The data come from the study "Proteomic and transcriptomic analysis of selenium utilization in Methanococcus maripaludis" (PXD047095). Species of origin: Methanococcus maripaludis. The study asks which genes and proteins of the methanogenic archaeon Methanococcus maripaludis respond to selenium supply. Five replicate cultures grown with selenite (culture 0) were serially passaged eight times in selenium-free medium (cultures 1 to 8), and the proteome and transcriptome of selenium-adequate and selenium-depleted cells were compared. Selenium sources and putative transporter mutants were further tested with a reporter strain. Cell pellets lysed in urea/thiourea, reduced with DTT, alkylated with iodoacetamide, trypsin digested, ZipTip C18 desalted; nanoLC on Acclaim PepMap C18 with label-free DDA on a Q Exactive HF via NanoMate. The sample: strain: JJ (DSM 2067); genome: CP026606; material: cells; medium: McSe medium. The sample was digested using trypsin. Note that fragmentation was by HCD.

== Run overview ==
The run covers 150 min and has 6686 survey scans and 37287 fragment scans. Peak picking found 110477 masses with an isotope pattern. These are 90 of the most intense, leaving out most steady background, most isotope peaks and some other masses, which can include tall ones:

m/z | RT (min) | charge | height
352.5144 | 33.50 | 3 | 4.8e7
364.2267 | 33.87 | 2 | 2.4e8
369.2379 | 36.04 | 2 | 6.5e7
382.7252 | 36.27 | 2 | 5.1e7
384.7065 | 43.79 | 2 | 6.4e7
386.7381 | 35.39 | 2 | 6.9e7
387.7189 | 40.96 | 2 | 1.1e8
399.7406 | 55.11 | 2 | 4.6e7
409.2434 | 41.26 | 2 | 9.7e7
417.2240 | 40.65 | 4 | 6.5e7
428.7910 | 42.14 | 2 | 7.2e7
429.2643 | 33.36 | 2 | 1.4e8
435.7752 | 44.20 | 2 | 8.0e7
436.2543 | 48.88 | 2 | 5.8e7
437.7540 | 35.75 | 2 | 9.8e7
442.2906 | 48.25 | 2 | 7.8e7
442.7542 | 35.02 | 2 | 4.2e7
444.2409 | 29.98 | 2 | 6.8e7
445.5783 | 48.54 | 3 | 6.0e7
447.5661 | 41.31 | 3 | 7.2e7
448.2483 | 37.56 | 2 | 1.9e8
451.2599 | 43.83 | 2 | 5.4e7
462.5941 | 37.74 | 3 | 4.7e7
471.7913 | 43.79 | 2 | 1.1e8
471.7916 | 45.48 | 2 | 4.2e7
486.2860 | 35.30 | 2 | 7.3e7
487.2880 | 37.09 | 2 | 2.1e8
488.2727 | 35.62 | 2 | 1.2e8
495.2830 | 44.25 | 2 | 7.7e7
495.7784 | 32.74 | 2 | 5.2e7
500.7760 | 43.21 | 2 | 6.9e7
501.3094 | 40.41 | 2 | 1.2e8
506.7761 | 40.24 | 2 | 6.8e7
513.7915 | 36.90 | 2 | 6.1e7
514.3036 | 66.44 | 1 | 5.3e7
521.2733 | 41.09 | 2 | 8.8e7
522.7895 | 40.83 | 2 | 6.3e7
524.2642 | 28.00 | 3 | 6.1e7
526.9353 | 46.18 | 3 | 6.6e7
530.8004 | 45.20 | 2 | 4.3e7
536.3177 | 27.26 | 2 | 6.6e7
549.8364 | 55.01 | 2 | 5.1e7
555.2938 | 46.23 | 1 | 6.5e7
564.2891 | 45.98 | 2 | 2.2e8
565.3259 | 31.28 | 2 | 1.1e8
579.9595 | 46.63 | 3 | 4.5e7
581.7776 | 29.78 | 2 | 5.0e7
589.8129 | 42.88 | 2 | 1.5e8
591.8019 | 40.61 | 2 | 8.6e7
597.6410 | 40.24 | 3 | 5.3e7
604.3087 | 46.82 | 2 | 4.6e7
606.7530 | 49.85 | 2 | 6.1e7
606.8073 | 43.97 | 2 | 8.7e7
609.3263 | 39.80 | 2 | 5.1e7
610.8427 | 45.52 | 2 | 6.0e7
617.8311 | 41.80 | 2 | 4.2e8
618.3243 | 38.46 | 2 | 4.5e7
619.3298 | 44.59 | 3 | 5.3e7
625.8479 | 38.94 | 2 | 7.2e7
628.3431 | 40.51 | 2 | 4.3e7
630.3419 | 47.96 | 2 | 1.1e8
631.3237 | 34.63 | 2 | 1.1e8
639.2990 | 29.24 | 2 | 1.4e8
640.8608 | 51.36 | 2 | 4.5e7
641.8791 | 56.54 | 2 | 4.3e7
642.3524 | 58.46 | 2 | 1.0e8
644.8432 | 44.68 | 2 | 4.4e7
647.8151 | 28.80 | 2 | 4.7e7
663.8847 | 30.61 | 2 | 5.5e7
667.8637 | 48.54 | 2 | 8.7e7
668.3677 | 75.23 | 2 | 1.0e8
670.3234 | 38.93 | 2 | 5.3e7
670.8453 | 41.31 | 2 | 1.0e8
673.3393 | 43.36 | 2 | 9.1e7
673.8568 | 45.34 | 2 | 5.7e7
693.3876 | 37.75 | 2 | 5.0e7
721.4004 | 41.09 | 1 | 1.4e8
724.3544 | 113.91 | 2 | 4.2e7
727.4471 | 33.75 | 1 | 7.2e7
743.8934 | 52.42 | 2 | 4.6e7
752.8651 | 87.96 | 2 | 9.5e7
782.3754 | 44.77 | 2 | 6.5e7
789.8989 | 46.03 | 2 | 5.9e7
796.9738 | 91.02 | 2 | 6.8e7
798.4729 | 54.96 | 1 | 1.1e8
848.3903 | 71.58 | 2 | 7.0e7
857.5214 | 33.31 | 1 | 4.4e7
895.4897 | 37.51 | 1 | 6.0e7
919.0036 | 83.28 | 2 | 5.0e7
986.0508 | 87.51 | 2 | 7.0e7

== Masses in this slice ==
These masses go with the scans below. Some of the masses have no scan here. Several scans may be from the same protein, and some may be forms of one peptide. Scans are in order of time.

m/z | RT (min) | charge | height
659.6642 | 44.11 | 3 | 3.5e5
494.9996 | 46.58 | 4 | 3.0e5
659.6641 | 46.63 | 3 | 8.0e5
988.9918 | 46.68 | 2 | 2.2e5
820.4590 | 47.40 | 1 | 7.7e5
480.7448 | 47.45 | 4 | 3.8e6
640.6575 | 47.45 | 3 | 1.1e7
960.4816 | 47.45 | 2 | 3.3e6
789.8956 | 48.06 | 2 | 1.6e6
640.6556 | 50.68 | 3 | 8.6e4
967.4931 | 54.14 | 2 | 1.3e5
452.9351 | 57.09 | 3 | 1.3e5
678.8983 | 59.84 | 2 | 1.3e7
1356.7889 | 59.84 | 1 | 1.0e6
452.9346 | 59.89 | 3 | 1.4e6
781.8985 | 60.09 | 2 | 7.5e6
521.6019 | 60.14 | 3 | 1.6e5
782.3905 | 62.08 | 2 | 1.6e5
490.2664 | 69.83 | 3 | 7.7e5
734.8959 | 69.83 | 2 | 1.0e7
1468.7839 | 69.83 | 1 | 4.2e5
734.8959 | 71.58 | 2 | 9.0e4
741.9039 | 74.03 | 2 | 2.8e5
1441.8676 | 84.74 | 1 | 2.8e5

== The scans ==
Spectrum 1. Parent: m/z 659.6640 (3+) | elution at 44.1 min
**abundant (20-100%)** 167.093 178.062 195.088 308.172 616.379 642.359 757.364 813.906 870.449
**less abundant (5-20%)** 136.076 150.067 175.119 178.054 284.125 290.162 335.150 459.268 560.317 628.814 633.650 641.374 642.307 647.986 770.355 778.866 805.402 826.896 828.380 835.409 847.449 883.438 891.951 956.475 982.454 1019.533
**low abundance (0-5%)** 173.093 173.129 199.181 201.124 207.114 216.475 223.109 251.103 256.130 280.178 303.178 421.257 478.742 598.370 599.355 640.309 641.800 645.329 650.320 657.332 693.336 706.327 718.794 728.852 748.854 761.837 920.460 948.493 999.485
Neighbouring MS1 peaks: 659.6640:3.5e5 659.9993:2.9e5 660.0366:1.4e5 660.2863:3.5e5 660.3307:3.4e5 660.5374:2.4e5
Peak labels:
167.093  a2
175.119  y1
195.088  b2
280.178  a3
290.162  b3-18
308.172  b3
335.150  y2
421.257  b4
641.800  y10-17^2
642.307  y10-17^2+i
650.320  y10^2
706.327  y11-17^2
770.355  y13-17^2
778.866  y13^2
826.896  y14-17^2
835.409  y14^2
883.438  y15-17^2
891.951  y15^2
982.454  y7-17
999.485  y7
ID: GHLIGAESNVK[Succinyl]GHLEC[Carbamidomethyl]R
Confidence in the match: 0.35
Alternative assignments: -
Source protein: FeS cluster assembly protein SufB (sufB, A0A2L1CCF2), if the peptide is right

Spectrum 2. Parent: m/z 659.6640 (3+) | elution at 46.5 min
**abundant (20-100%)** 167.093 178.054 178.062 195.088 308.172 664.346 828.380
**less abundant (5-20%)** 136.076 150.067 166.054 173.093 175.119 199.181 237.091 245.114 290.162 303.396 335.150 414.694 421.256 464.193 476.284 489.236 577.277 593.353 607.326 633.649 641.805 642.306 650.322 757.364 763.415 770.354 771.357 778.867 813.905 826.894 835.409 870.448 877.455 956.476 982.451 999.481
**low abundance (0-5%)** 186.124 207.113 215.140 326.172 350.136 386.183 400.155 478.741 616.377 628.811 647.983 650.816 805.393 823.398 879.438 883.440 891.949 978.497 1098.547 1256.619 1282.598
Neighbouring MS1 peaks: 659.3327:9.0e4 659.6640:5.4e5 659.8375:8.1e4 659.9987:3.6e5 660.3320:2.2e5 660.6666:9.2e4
Peak labels:
167.093  a2
175.119  y1
195.088  b2
290.162  b3-18
308.172  b3
335.150  y2
386.183  y6^2
421.256  b4
464.193  y3
577.277  y4
770.354  y13-17^2
771.357  y6
778.867  y13^2
826.894  y14-17^2
835.409  y14^2
879.438  b9
883.440  y15-17^2
891.949  y15^2
978.497  b10
982.451  y7-17
1098.547  y8
1282.598  y10-17
ID: GHLIGAESNVK[Succinyl]GHLEC[Carbamidomethyl]R
Confidence in the match: 0.90
Alternative assignments: -
Source protein: FeS cluster assembly protein SufB (sufB, A0A2L1CCF2)

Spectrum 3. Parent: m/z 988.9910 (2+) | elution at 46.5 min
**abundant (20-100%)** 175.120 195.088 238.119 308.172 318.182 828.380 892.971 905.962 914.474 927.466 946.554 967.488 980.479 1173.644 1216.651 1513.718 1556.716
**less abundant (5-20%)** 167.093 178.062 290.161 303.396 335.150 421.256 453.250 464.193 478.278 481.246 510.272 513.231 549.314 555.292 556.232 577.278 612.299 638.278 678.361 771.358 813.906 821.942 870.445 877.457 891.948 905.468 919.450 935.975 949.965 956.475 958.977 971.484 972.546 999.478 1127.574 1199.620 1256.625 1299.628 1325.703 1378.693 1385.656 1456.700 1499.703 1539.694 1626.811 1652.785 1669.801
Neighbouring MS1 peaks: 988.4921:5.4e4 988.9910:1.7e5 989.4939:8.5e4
The same neutral mass as scan 2, in a different charge state and at about the same time. Shared peaks include scan 2's b3, b4, y1, y2, y3, y4, y6 and y15^2.
Peak labels:
167.093  a2
175.120  y1
195.088  b2
290.161  b3-18
308.172  b3
335.150  y2
421.256  b4
464.193  y3
478.278  b5
481.246  b10-17^2
549.314  b6
577.278  y4
678.361  b7
771.358  y6
891.948  y15^2
980.479  prec-17^2
999.478  y7
1299.628  y10
1499.703  y12
1539.694  y13-17
1556.716  y13
1652.785  y14-17
1669.801  y14
ID: GHLIGAESNVK[Succinyl]GHLEC[Carbamidomethyl]R
Confidence in the match: 0.90
Alternative assignments: -
Source protein: FeS cluster assembly protein SufB (sufB, A0A2L1CCF2)

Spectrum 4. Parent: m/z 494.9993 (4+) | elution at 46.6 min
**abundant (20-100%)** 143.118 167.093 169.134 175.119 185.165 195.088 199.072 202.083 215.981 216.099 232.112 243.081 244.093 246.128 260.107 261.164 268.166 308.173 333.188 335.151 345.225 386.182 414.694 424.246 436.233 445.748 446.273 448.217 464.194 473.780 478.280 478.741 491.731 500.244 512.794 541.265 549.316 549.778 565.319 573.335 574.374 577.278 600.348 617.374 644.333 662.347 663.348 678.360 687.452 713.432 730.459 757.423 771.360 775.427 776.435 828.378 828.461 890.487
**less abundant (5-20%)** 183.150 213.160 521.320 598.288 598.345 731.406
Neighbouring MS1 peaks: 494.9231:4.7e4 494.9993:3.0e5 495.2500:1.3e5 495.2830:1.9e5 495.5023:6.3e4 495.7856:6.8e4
Same neutral mass as scan 3, at another charge and at about the same time. The peaks in common include scan 3's b5, b6, b7, y1, y2, y3, y4 and y6.
Peak labels:
167.093  a2
175.119  y1
195.088  b2
308.173  b3
335.151  y2
386.182  y6^2
464.194  y3
478.280  b5
491.731  y7-17^2
500.244  y7^2
521.320  a6
541.265  y8-17^2
549.316  b6
549.778  y8^2
577.278  y4
598.288  y9-17^2
678.360  b7
771.360  y6
ID: GHLIGAESNVK[Succinyl]GHLEC[Carbamidomethyl]R
Confidence in the match: 0.90
Alternative assignments: -
Source protein: FeS cluster assembly protein SufB (sufB, A0A2L1CCF2)

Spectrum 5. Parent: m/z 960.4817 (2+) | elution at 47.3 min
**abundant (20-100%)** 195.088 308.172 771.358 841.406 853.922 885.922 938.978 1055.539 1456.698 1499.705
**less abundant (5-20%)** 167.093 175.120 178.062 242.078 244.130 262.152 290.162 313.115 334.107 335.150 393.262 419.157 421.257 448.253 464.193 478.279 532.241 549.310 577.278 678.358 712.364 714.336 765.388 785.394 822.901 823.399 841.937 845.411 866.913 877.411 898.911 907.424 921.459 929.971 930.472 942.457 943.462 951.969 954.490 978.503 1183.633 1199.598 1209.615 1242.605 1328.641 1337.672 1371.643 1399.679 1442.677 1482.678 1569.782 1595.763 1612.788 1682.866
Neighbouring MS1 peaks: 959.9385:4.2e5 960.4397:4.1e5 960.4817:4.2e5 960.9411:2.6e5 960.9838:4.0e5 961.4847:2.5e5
Against scan 3, the neutral mass is about 57.02 Da lighter. Shared peaks include that scan's b5, b6, b7, y1, y2, y3, y4 and y6. Shifted by that mass: scan 3's y7 to 942.457, y10 to 1242.605, y12 to 1442.677, y13 to 1499.705, y14 to 1612.788.
Peak labels:
167.093  a2
175.120  y1
195.088  b2
290.162  b3-18
308.172  b3
335.150  y2
393.262  a4
421.257  b4
464.193  y3
478.279  b5
549.310  b6
577.278  y4
678.358  b7
714.336  y5
765.388  b8
771.358  y6
942.457  y7
951.969  prec-17^2
978.503  b10
1242.605  y10
1371.643  y11
1442.677  y12
1482.678  y13-17
1499.705  y13
1595.763  y14-17
1612.788  y14
ID: GHLIGAESNVK[Carbamyl]GHLEC[Carbamidomethyl]R
Confidence in the match: 0.90
Alternative assignments: -
Source protein: FeS cluster assembly protein SufB (sufB, A0A2L1CCF2)

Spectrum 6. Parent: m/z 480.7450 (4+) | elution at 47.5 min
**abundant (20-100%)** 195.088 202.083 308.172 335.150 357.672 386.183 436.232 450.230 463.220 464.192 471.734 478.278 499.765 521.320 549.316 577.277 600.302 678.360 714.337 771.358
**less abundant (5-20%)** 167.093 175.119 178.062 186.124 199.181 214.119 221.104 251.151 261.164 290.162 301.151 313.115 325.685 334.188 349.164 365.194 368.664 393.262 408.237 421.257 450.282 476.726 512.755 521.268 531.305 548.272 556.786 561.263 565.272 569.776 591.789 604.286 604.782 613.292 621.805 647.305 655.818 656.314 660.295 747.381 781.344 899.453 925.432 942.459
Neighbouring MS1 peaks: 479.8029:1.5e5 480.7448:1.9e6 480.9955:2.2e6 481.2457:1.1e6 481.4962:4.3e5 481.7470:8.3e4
Same neutral mass as scan 5, at another charge and at about the same time. Recurring here: scan 5's b7, y1, y2, y3, y4, y5, y6 and y7.
Peak labels:
167.093  a2
175.119  y1
186.124  internal NV-28
195.088  b2
202.083  internal SN
214.119  internal NV
251.151  internal HL
290.162  b3-18
301.151  internal SNV
308.172  b3
335.150  y2
357.672  y5^2
386.183  y6^2
393.262  a4
421.257  b4
450.282  a5
463.220  y7-17^2
464.192  y3
471.734  y7^2
478.278  b5
512.755  y8-17^2
521.268  y8^2
521.320  a6
531.305  b6-18
549.316  b6
569.776  y9-17^2
577.277  y4
613.292  y10-17^2
621.805  y10^2
678.360  b7
714.337  y5
747.381  b8-18
771.358  y6
925.432  y7-17
942.459  y7
ID: GHLIGAESNVK[Carbamyl]GHLEC[Carbamidomethyl]R
Confidence in the match: 0.85
Alternative assignments: -
Source protein: FeS cluster assembly protein SufB (sufB, A0A2L1CCF2)

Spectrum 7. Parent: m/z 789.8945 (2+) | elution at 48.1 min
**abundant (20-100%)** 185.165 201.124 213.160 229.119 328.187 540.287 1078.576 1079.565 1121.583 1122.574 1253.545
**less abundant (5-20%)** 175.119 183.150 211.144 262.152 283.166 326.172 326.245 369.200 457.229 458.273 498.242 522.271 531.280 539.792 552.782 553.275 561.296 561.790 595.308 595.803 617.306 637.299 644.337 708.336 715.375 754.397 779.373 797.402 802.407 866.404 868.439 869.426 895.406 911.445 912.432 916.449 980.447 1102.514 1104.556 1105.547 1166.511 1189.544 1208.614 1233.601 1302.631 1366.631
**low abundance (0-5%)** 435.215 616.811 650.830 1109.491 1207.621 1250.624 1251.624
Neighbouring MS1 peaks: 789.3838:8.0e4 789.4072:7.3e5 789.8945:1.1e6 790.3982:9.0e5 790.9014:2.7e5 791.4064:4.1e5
Peak labels:
175.119  y1
185.165  a2
213.160  b2
262.152  y2
326.245  b3
458.273  y4-64
522.271  y4
637.299  y5
644.337  y6-64
708.336  y6
715.375  y7-64
779.373  y7
802.407  y8-64
866.404  y8
916.449  y9-64
980.447  y9
1102.514  y11-64
1109.491  y10
1166.511  y11
1189.544  y12-64
1253.545  y12
1302.631  y13-64
1366.631  y13
ID: VILSGENSAADM[Oxidation]ISR
Confidence in the match: 0.99
Alternative assignments: -
Source protein: FeS cluster assembly protein SufB (sufB, A0A2L1CCF2)

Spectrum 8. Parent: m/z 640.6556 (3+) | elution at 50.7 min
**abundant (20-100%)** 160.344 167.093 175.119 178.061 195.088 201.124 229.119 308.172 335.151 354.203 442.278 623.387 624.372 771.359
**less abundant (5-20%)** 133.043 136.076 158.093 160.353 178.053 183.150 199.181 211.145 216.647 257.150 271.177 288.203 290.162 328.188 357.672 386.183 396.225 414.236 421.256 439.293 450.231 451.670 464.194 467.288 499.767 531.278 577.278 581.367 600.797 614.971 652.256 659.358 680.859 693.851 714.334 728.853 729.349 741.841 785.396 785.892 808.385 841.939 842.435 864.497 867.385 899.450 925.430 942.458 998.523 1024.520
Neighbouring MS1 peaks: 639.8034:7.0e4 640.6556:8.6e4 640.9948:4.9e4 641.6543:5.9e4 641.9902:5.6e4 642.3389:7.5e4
Peak labels: no ion series assigned
ID: none found

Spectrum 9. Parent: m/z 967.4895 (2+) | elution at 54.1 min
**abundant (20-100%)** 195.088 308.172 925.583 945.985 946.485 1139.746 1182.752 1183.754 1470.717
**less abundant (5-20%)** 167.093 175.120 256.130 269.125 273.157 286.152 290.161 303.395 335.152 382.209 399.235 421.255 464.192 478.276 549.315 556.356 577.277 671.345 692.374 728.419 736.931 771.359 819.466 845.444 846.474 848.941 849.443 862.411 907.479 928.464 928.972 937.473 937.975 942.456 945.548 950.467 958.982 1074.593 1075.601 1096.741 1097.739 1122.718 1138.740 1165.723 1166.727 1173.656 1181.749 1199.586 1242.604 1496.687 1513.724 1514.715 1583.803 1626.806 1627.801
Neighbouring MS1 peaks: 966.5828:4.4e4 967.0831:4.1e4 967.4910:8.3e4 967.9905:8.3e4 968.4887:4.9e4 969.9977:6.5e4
Compared with scan 6, this peptide measures about 14.01 Da heavier. Shared peaks include that scan's b4, b5, b6, y1, y2, y3, y4 and y6.
Peak labels:
167.093  a2
175.120  y1
195.088  b2
290.161  b3-18
308.172  b3
335.152  y2
399.235  internal NVKG
421.255  b4
464.192  y3
478.276  b5
549.315  b6
577.277  y4
771.359  y6
958.982  prec-17^2
1199.586  y10
1496.687  y13-17
1513.724  y13
1514.715  y13+i
1626.806  y14
1627.801  y14+i
ID: GHLIGAE[Carbamidomethyl]SNVKGHLEC[Carbamidomethyl]R
Confidence in the match: 0.65
Alternative assignments: GHLIGAESNVK[Carbamidomethyl]GHLEC[Carbamidomethyl]R - 0.20; GHLIGAESNVKGH[Carbamidomethyl]LEC[Carbamidomethyl]R - 0.05
Positional isomers that this scan does not fully resolve.
Source protein: FeS cluster assembly protein SufB (sufB, A0A2L1CCF2)

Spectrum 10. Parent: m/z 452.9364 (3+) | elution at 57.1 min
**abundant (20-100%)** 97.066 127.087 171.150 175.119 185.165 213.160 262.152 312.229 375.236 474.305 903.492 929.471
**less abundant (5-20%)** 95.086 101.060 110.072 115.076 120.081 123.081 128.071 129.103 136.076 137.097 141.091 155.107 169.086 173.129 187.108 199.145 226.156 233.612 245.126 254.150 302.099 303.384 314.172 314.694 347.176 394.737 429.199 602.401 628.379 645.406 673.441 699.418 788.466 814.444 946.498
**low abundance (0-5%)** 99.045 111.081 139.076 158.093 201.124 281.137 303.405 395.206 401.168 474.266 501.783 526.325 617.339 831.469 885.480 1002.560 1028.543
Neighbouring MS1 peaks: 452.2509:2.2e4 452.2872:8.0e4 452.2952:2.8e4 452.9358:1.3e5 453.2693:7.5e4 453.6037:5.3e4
Peak labels: no ion series assigned
ID: no peptide assigned

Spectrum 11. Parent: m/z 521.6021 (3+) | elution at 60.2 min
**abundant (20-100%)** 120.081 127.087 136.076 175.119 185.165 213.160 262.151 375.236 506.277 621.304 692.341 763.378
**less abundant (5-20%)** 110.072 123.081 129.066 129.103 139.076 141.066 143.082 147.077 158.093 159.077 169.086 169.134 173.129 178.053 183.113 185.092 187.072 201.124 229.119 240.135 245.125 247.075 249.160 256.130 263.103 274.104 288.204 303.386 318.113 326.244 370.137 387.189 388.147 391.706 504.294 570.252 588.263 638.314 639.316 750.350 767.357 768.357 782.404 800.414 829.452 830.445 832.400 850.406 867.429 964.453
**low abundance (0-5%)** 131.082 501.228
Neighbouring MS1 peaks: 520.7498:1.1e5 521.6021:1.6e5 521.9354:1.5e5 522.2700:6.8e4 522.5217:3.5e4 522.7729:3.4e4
Relative to scan 7, the neutral mass is about 15.99 Da lighter. Shared peaks include scan 7's b2, b3, y1 and y2. Moved by the same mass: that scan's y4 to 506.277, y5 to 621.304, y6 to 692.341, y7 to 763.378, y8 to 850.406.
Peak labels:
131.082  internal SA-28
141.066  internal SA-18
143.082  internal AA
158.093  y1-17
159.077  internal SA
173.129  internal LS-28
175.119  y1
183.113  internal LS-18
185.165  a2
187.072  internal GE
201.124  internal LS
213.160  b2
245.125  y2-17
247.075  internal DM
262.151  y2
274.104  internal SGE
318.113  internal ADM
326.244  b3
375.236  y3
387.189  internal LSGE
388.147  internal SGEN
506.277  y4
621.304  y5
692.341  y6
763.378  y7
782.404  b8-18
800.414  b8
832.400  y8-18
850.406  y8
964.453  y9
ID: VILSGENSAADMISR
Confidence in the match: 0.99
Alternative assignments: -
Source protein: FeS cluster assembly protein SufB (sufB, A0A2L1CCF2)

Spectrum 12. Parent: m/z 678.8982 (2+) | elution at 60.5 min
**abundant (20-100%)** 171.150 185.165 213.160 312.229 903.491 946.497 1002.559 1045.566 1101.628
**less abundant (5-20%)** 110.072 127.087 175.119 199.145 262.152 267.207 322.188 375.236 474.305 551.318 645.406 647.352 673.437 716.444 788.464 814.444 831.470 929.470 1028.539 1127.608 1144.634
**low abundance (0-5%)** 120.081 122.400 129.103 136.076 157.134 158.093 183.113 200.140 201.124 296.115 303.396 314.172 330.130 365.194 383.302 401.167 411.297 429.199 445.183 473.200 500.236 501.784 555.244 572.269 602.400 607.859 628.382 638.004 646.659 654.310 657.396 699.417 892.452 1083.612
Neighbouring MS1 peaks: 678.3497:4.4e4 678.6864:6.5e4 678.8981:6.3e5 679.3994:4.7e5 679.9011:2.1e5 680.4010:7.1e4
Peak labels:
158.093  y1-17
171.150  internal VV-28
175.119  y1
183.113  internal IS-18
185.165  a2
199.145  internal VV
201.124  internal IS
213.160  b2
262.152  y2
312.229  b3
314.172  internal VVD
330.130  internal VDD
375.236  y3
383.302  a4
401.167  internal VDDA
411.297  b4
429.199  internal VVDD
473.200  internal DDAK[Carbamyl]
474.305  y4
628.382  y5-17
645.406  y5
699.417  y6-17
716.444  y6
814.444  y7-17
831.470  y7
929.470  y8-17
946.497  y8
1028.539  y9-17
1045.566  y9
1127.608  y10-17
1144.634  y10
ID: VIVVDDAK[Carbamyl]VISR
Confidence in the match: 0.90
Alternative assignments: -
Source protein: FeS cluster assembly protein SufB (sufB, A0A2L1CCF2)

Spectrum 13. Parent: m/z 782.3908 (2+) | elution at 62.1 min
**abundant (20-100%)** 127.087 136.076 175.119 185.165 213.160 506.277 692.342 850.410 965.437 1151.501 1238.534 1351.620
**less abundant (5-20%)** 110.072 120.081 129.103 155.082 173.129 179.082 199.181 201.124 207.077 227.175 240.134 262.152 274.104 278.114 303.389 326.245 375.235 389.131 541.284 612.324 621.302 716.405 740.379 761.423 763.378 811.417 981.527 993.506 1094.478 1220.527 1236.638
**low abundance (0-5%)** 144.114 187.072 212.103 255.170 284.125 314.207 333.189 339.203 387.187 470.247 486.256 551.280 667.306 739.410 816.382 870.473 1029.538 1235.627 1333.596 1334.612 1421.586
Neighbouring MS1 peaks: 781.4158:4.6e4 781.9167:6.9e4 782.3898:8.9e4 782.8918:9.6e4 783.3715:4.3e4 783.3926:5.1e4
Compared with scan 11, this peptide measures about 0.98 Da heavier. The peaks in common include that scan's y1, y2, y3, y4, y5, y6, y7 and y8. Moved by the same mass: scan 11's y9 to 965.437.
Peak labels:
173.129  internal LS-28
175.119  y1
185.165  a2
187.072  internal GE
199.181  internal IL-28
201.124  internal LS
213.160  b2
227.175  internal IL
262.152  y2
274.104  internal SGE
314.207  internal ILS
326.245  b3
375.235  y3
387.187  internal LSGE
389.131  internal SGEN[Deamidated]
506.277  y4
621.302  y5
667.306  y13-18^2
692.342  y6
763.378  y7
850.410  y8
965.437  y9
1094.478  y10
1151.501  y11
1220.527  y12-18
1238.534  y12
1333.596  y13-18
1351.620  y13
ID: VILSGEN[Deamidated]SAADMISR
Confidence in the match: 0.99
Alternative assignments: -
Source protein: FeS cluster assembly protein SufB (sufB, A0A2L1CCF2)

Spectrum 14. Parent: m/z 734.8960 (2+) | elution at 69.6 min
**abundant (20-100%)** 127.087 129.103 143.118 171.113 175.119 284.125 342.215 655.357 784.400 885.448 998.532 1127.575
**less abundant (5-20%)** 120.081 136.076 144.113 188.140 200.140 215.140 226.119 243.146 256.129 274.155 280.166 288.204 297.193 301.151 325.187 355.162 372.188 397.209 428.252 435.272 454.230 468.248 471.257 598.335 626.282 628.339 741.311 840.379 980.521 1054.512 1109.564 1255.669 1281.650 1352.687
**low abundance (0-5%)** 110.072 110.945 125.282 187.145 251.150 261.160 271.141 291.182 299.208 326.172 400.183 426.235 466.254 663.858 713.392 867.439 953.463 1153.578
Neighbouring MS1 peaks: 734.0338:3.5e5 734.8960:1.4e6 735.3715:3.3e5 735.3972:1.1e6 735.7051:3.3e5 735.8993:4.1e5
Peak labels: no ion series assigned
ID: no peptide assigned

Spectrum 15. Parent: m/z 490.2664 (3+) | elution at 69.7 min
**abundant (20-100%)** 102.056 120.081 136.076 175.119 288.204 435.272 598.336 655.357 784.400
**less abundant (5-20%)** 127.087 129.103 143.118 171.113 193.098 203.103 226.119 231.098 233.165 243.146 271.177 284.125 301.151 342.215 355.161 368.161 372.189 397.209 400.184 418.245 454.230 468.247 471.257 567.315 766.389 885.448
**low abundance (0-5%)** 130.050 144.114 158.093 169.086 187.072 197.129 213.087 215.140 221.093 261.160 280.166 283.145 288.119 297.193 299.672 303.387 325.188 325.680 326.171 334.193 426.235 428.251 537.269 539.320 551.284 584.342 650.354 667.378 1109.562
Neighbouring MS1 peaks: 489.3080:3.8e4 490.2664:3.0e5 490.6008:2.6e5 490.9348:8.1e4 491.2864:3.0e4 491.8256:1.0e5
Peak labels:
102.056  imm. E
120.081  imm. F
136.076  imm. Y
143.118  a2
158.093  y1-17
171.113  b2
175.119  y1
187.072  internal EG
193.098  internal GY-28
197.129  internal LT-18
203.103  internal TE-28
213.087  internal TE-18
215.140  internal LT
221.093  internal GY
231.098  internal TE
233.165  internal FI-28
243.146  internal AK[Carbamyl]
261.160  internal FI
271.177  y2-17
288.119  internal TEG
288.204  y2
299.672  y4^2
301.151  internal K[Carbamyl]E
325.188  b3-17
334.193  b6-18^2
342.215  b3
368.161  internal GYF
372.189  internal AK[Carbamyl]E
418.245  y3-17
435.272  y3
454.230  b4-17
471.257  b4
567.315  b5-17
584.342  b5
598.336  y4
655.357  y5
667.378  b6-18
766.389  y6-18
784.400  y6
885.448  y7
1109.562  y9-18
ID: VAK[Carbamyl]ELTEGYFIR
Confidence in the match: 0.90
Alternative assignments: -
Source protein: FeS cluster assembly protein SufB (sufB, A0A2L1CCF2)

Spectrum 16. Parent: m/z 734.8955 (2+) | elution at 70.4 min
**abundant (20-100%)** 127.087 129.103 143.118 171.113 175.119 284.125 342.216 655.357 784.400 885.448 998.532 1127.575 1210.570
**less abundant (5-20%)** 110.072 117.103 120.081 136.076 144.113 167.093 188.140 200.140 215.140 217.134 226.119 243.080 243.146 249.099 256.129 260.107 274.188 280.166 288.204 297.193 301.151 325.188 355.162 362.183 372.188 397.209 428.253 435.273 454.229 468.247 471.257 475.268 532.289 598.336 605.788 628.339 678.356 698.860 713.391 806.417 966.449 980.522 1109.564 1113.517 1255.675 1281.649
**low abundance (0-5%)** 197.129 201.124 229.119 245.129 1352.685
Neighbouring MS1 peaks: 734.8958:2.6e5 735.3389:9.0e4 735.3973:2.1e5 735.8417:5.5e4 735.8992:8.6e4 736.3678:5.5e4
The same neutral mass as scan 15, in a different charge state. The peaks in common include that scan's b4, y1, y2, y3, y4, y5, y6 and y7.
Peak labels:
120.081  imm. F
136.076  imm. Y
143.118  a2
171.113  b2
175.119  y1
197.129  internal LT-18
215.140  internal LT
243.146  internal AK[Carbamyl]
288.204  y2
301.151  internal K[Carbamyl]E
325.188  b3-17
342.216  b3
372.188  internal AK[Carbamyl]E
435.273  y3
454.229  b4-17
471.257  b4
598.336  y4
655.357  y5
784.400  y6
885.448  y7
980.522  y8-18
998.532  y8
1109.564  y9-18
1127.575  y9
1281.649  y10-17
1352.685  y11-17
ID: VAK[Carbamyl]ELTEGYFIR
Confidence in the match: 0.85
Alternative assignments: [Carbamyl]-VAKELTEGYFIR - 0.05
Positional isomers that this scan does not fully resolve.
Source protein: FeS cluster assembly protein SufB (sufB, A0A2L1CCF2)

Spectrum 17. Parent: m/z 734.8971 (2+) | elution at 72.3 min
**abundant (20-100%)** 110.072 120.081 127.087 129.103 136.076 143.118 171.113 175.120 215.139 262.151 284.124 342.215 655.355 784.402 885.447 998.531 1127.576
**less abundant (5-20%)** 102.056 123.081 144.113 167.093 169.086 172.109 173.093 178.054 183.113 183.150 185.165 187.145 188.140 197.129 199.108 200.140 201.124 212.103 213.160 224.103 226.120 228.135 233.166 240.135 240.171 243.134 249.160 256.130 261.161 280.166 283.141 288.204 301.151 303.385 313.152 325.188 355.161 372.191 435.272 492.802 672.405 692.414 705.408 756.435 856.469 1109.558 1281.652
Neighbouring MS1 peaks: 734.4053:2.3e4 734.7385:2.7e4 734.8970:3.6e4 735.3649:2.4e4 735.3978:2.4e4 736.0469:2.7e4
Same neutral mass as scan 15, in a different charge state, but 3 min later. Recurring here: that scan's b2, b3, y1, y2, y3, y5, y6 and y7.
Peak labels:
102.056  imm. E
120.081  imm. F
136.076  imm. Y
143.118  a2
171.113  b2
175.120  y1
187.145  internal LT-28
197.129  internal LT-18
215.139  internal LT
233.166  internal FI-28
243.134  internal EL
261.161  internal FI
283.141  internal K[Carbamyl]E-18
288.204  y2
301.151  internal K[Carbamyl]E
325.188  b3-17
342.215  b3
372.191  internal AK[Carbamyl]E
435.272  y3
655.355  y5
784.402  y6
885.447  y7
998.531  y8
1109.558  y9-18
1127.576  y9
1281.652  y10-17
ID: VAK[Carbamyl]ELTEGYFIR
Confidence in the match: 0.90
Alternative assignments: -
Source protein: FeS cluster assembly protein SufB (sufB, A0A2L1CCF2)

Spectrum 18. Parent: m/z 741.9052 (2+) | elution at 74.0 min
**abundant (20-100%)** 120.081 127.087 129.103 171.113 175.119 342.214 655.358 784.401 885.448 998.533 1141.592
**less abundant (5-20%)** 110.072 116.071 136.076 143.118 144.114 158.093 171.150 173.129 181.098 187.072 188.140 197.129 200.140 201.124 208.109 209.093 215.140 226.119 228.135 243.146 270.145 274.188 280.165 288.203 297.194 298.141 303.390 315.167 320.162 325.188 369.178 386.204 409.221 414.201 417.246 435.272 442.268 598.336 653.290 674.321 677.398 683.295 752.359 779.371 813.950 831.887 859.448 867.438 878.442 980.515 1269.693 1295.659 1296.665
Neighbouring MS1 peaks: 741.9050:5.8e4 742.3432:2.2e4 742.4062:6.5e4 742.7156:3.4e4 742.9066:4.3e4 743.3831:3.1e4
Peak labels:
120.081  imm. F
136.076  imm. Y
143.118  a2
158.093  y1-17
171.113  b2
175.119  y1
187.072  internal EG
197.129  internal LT-18
215.140  internal LT
288.203  y2
315.167  internal K[Carbamidomethyl]E
386.204  internal AK[Carbamidomethyl]E
435.272  y3
598.336  y4
655.358  y5
784.401  y6
867.438  y7-18
885.448  y7
980.515  y8-18
998.533  y8
1295.659  y10-17
1296.665  y10-17+i
ID: VAK[Carbamidomethyl]ELTEGYFIR
Confidence in the match: 0.35
Alternative assignments: VAKE[Carbamidomethyl]LTEGYFIR - 0.25; [Carbamidomethyl]-VAKELTEGYFIR - 0.15
Positional isomers that this scan does not fully resolve.
Source protein: FeS cluster assembly protein SufB (sufB, A0A2L1CCF2), if the peptide is right

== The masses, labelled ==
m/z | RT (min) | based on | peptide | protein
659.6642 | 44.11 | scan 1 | GHLIGAESNVK[Succinyl]GHLEC[Carbamidomethyl]R (only a guess) | sufB, if the peptide is right
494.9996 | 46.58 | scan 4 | GHLIGAESNVK[Succinyl]GHLEC[Carbamidomethyl]R | sufB
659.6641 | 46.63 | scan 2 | GHLIGAESNVK[Succinyl]GHLEC[Carbamidomethyl]R | sufB
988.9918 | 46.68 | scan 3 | GHLIGAESNVK[Succinyl]GHLEC[Carbamidomethyl]R | sufB
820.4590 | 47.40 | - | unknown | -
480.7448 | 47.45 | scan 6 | GHLIGAESNVK[Carbamyl]GHLEC[Carbamidomethyl]R | sufB
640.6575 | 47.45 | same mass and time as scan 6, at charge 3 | GHLIGAESNVK[Carbamyl]GHLEC[Carbamidomethyl]R | sufB
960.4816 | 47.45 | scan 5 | GHLIGAESNVK[Carbamyl]GHLEC[Carbamidomethyl]R | sufB
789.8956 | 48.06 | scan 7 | VILSGENSAADM[Oxidation]ISR | sufB
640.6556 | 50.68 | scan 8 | unknown | -
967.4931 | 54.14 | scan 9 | GHLIGAE[Carbamidomethyl]SNVKGHLEC[Carbamidomethyl]R (site uncertain) | sufB
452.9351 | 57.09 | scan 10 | unknown | -
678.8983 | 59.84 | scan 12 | VIVVDDAK[Carbamyl]VISR | sufB
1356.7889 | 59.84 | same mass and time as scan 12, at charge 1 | VIVVDDAK[Carbamyl]VISR | sufB
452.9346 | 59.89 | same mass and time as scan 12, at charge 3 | VIVVDDAK[Carbamyl]VISR | sufB
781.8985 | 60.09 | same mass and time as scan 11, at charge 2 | VILSGENSAADMISR | sufB
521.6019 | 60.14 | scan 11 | VILSGENSAADMISR | sufB
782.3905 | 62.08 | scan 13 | VILSGEN[Deamidated]SAADMISR | sufB
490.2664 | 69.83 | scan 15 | VAK[Carbamyl]ELTEGYFIR | sufB
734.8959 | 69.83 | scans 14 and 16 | VAK[Carbamyl]ELTEGYFIR (site uncertain) | sufB
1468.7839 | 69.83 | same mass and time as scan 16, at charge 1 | VAK[Carbamyl]ELTEGYFIR (site uncertain) | sufB
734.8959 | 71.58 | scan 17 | VAK[Carbamyl]ELTEGYFIR | sufB
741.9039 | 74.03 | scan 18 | VAK[Carbamidomethyl]ELTEGYFIR (only a guess) | sufB, if the peptide is right
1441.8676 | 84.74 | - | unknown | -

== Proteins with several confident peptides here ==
- Scans 2, 3, 4, 5, 6, 7, 9, 11, 12, 13, 15, 16 and 17: 4 peptides of FeS cluster assembly protein SufB (sufB, A0A2L1CCF2). These scans cover residues 121-132 and 277-320 of its 408 residues. Scans 1 and 18 may belong here too.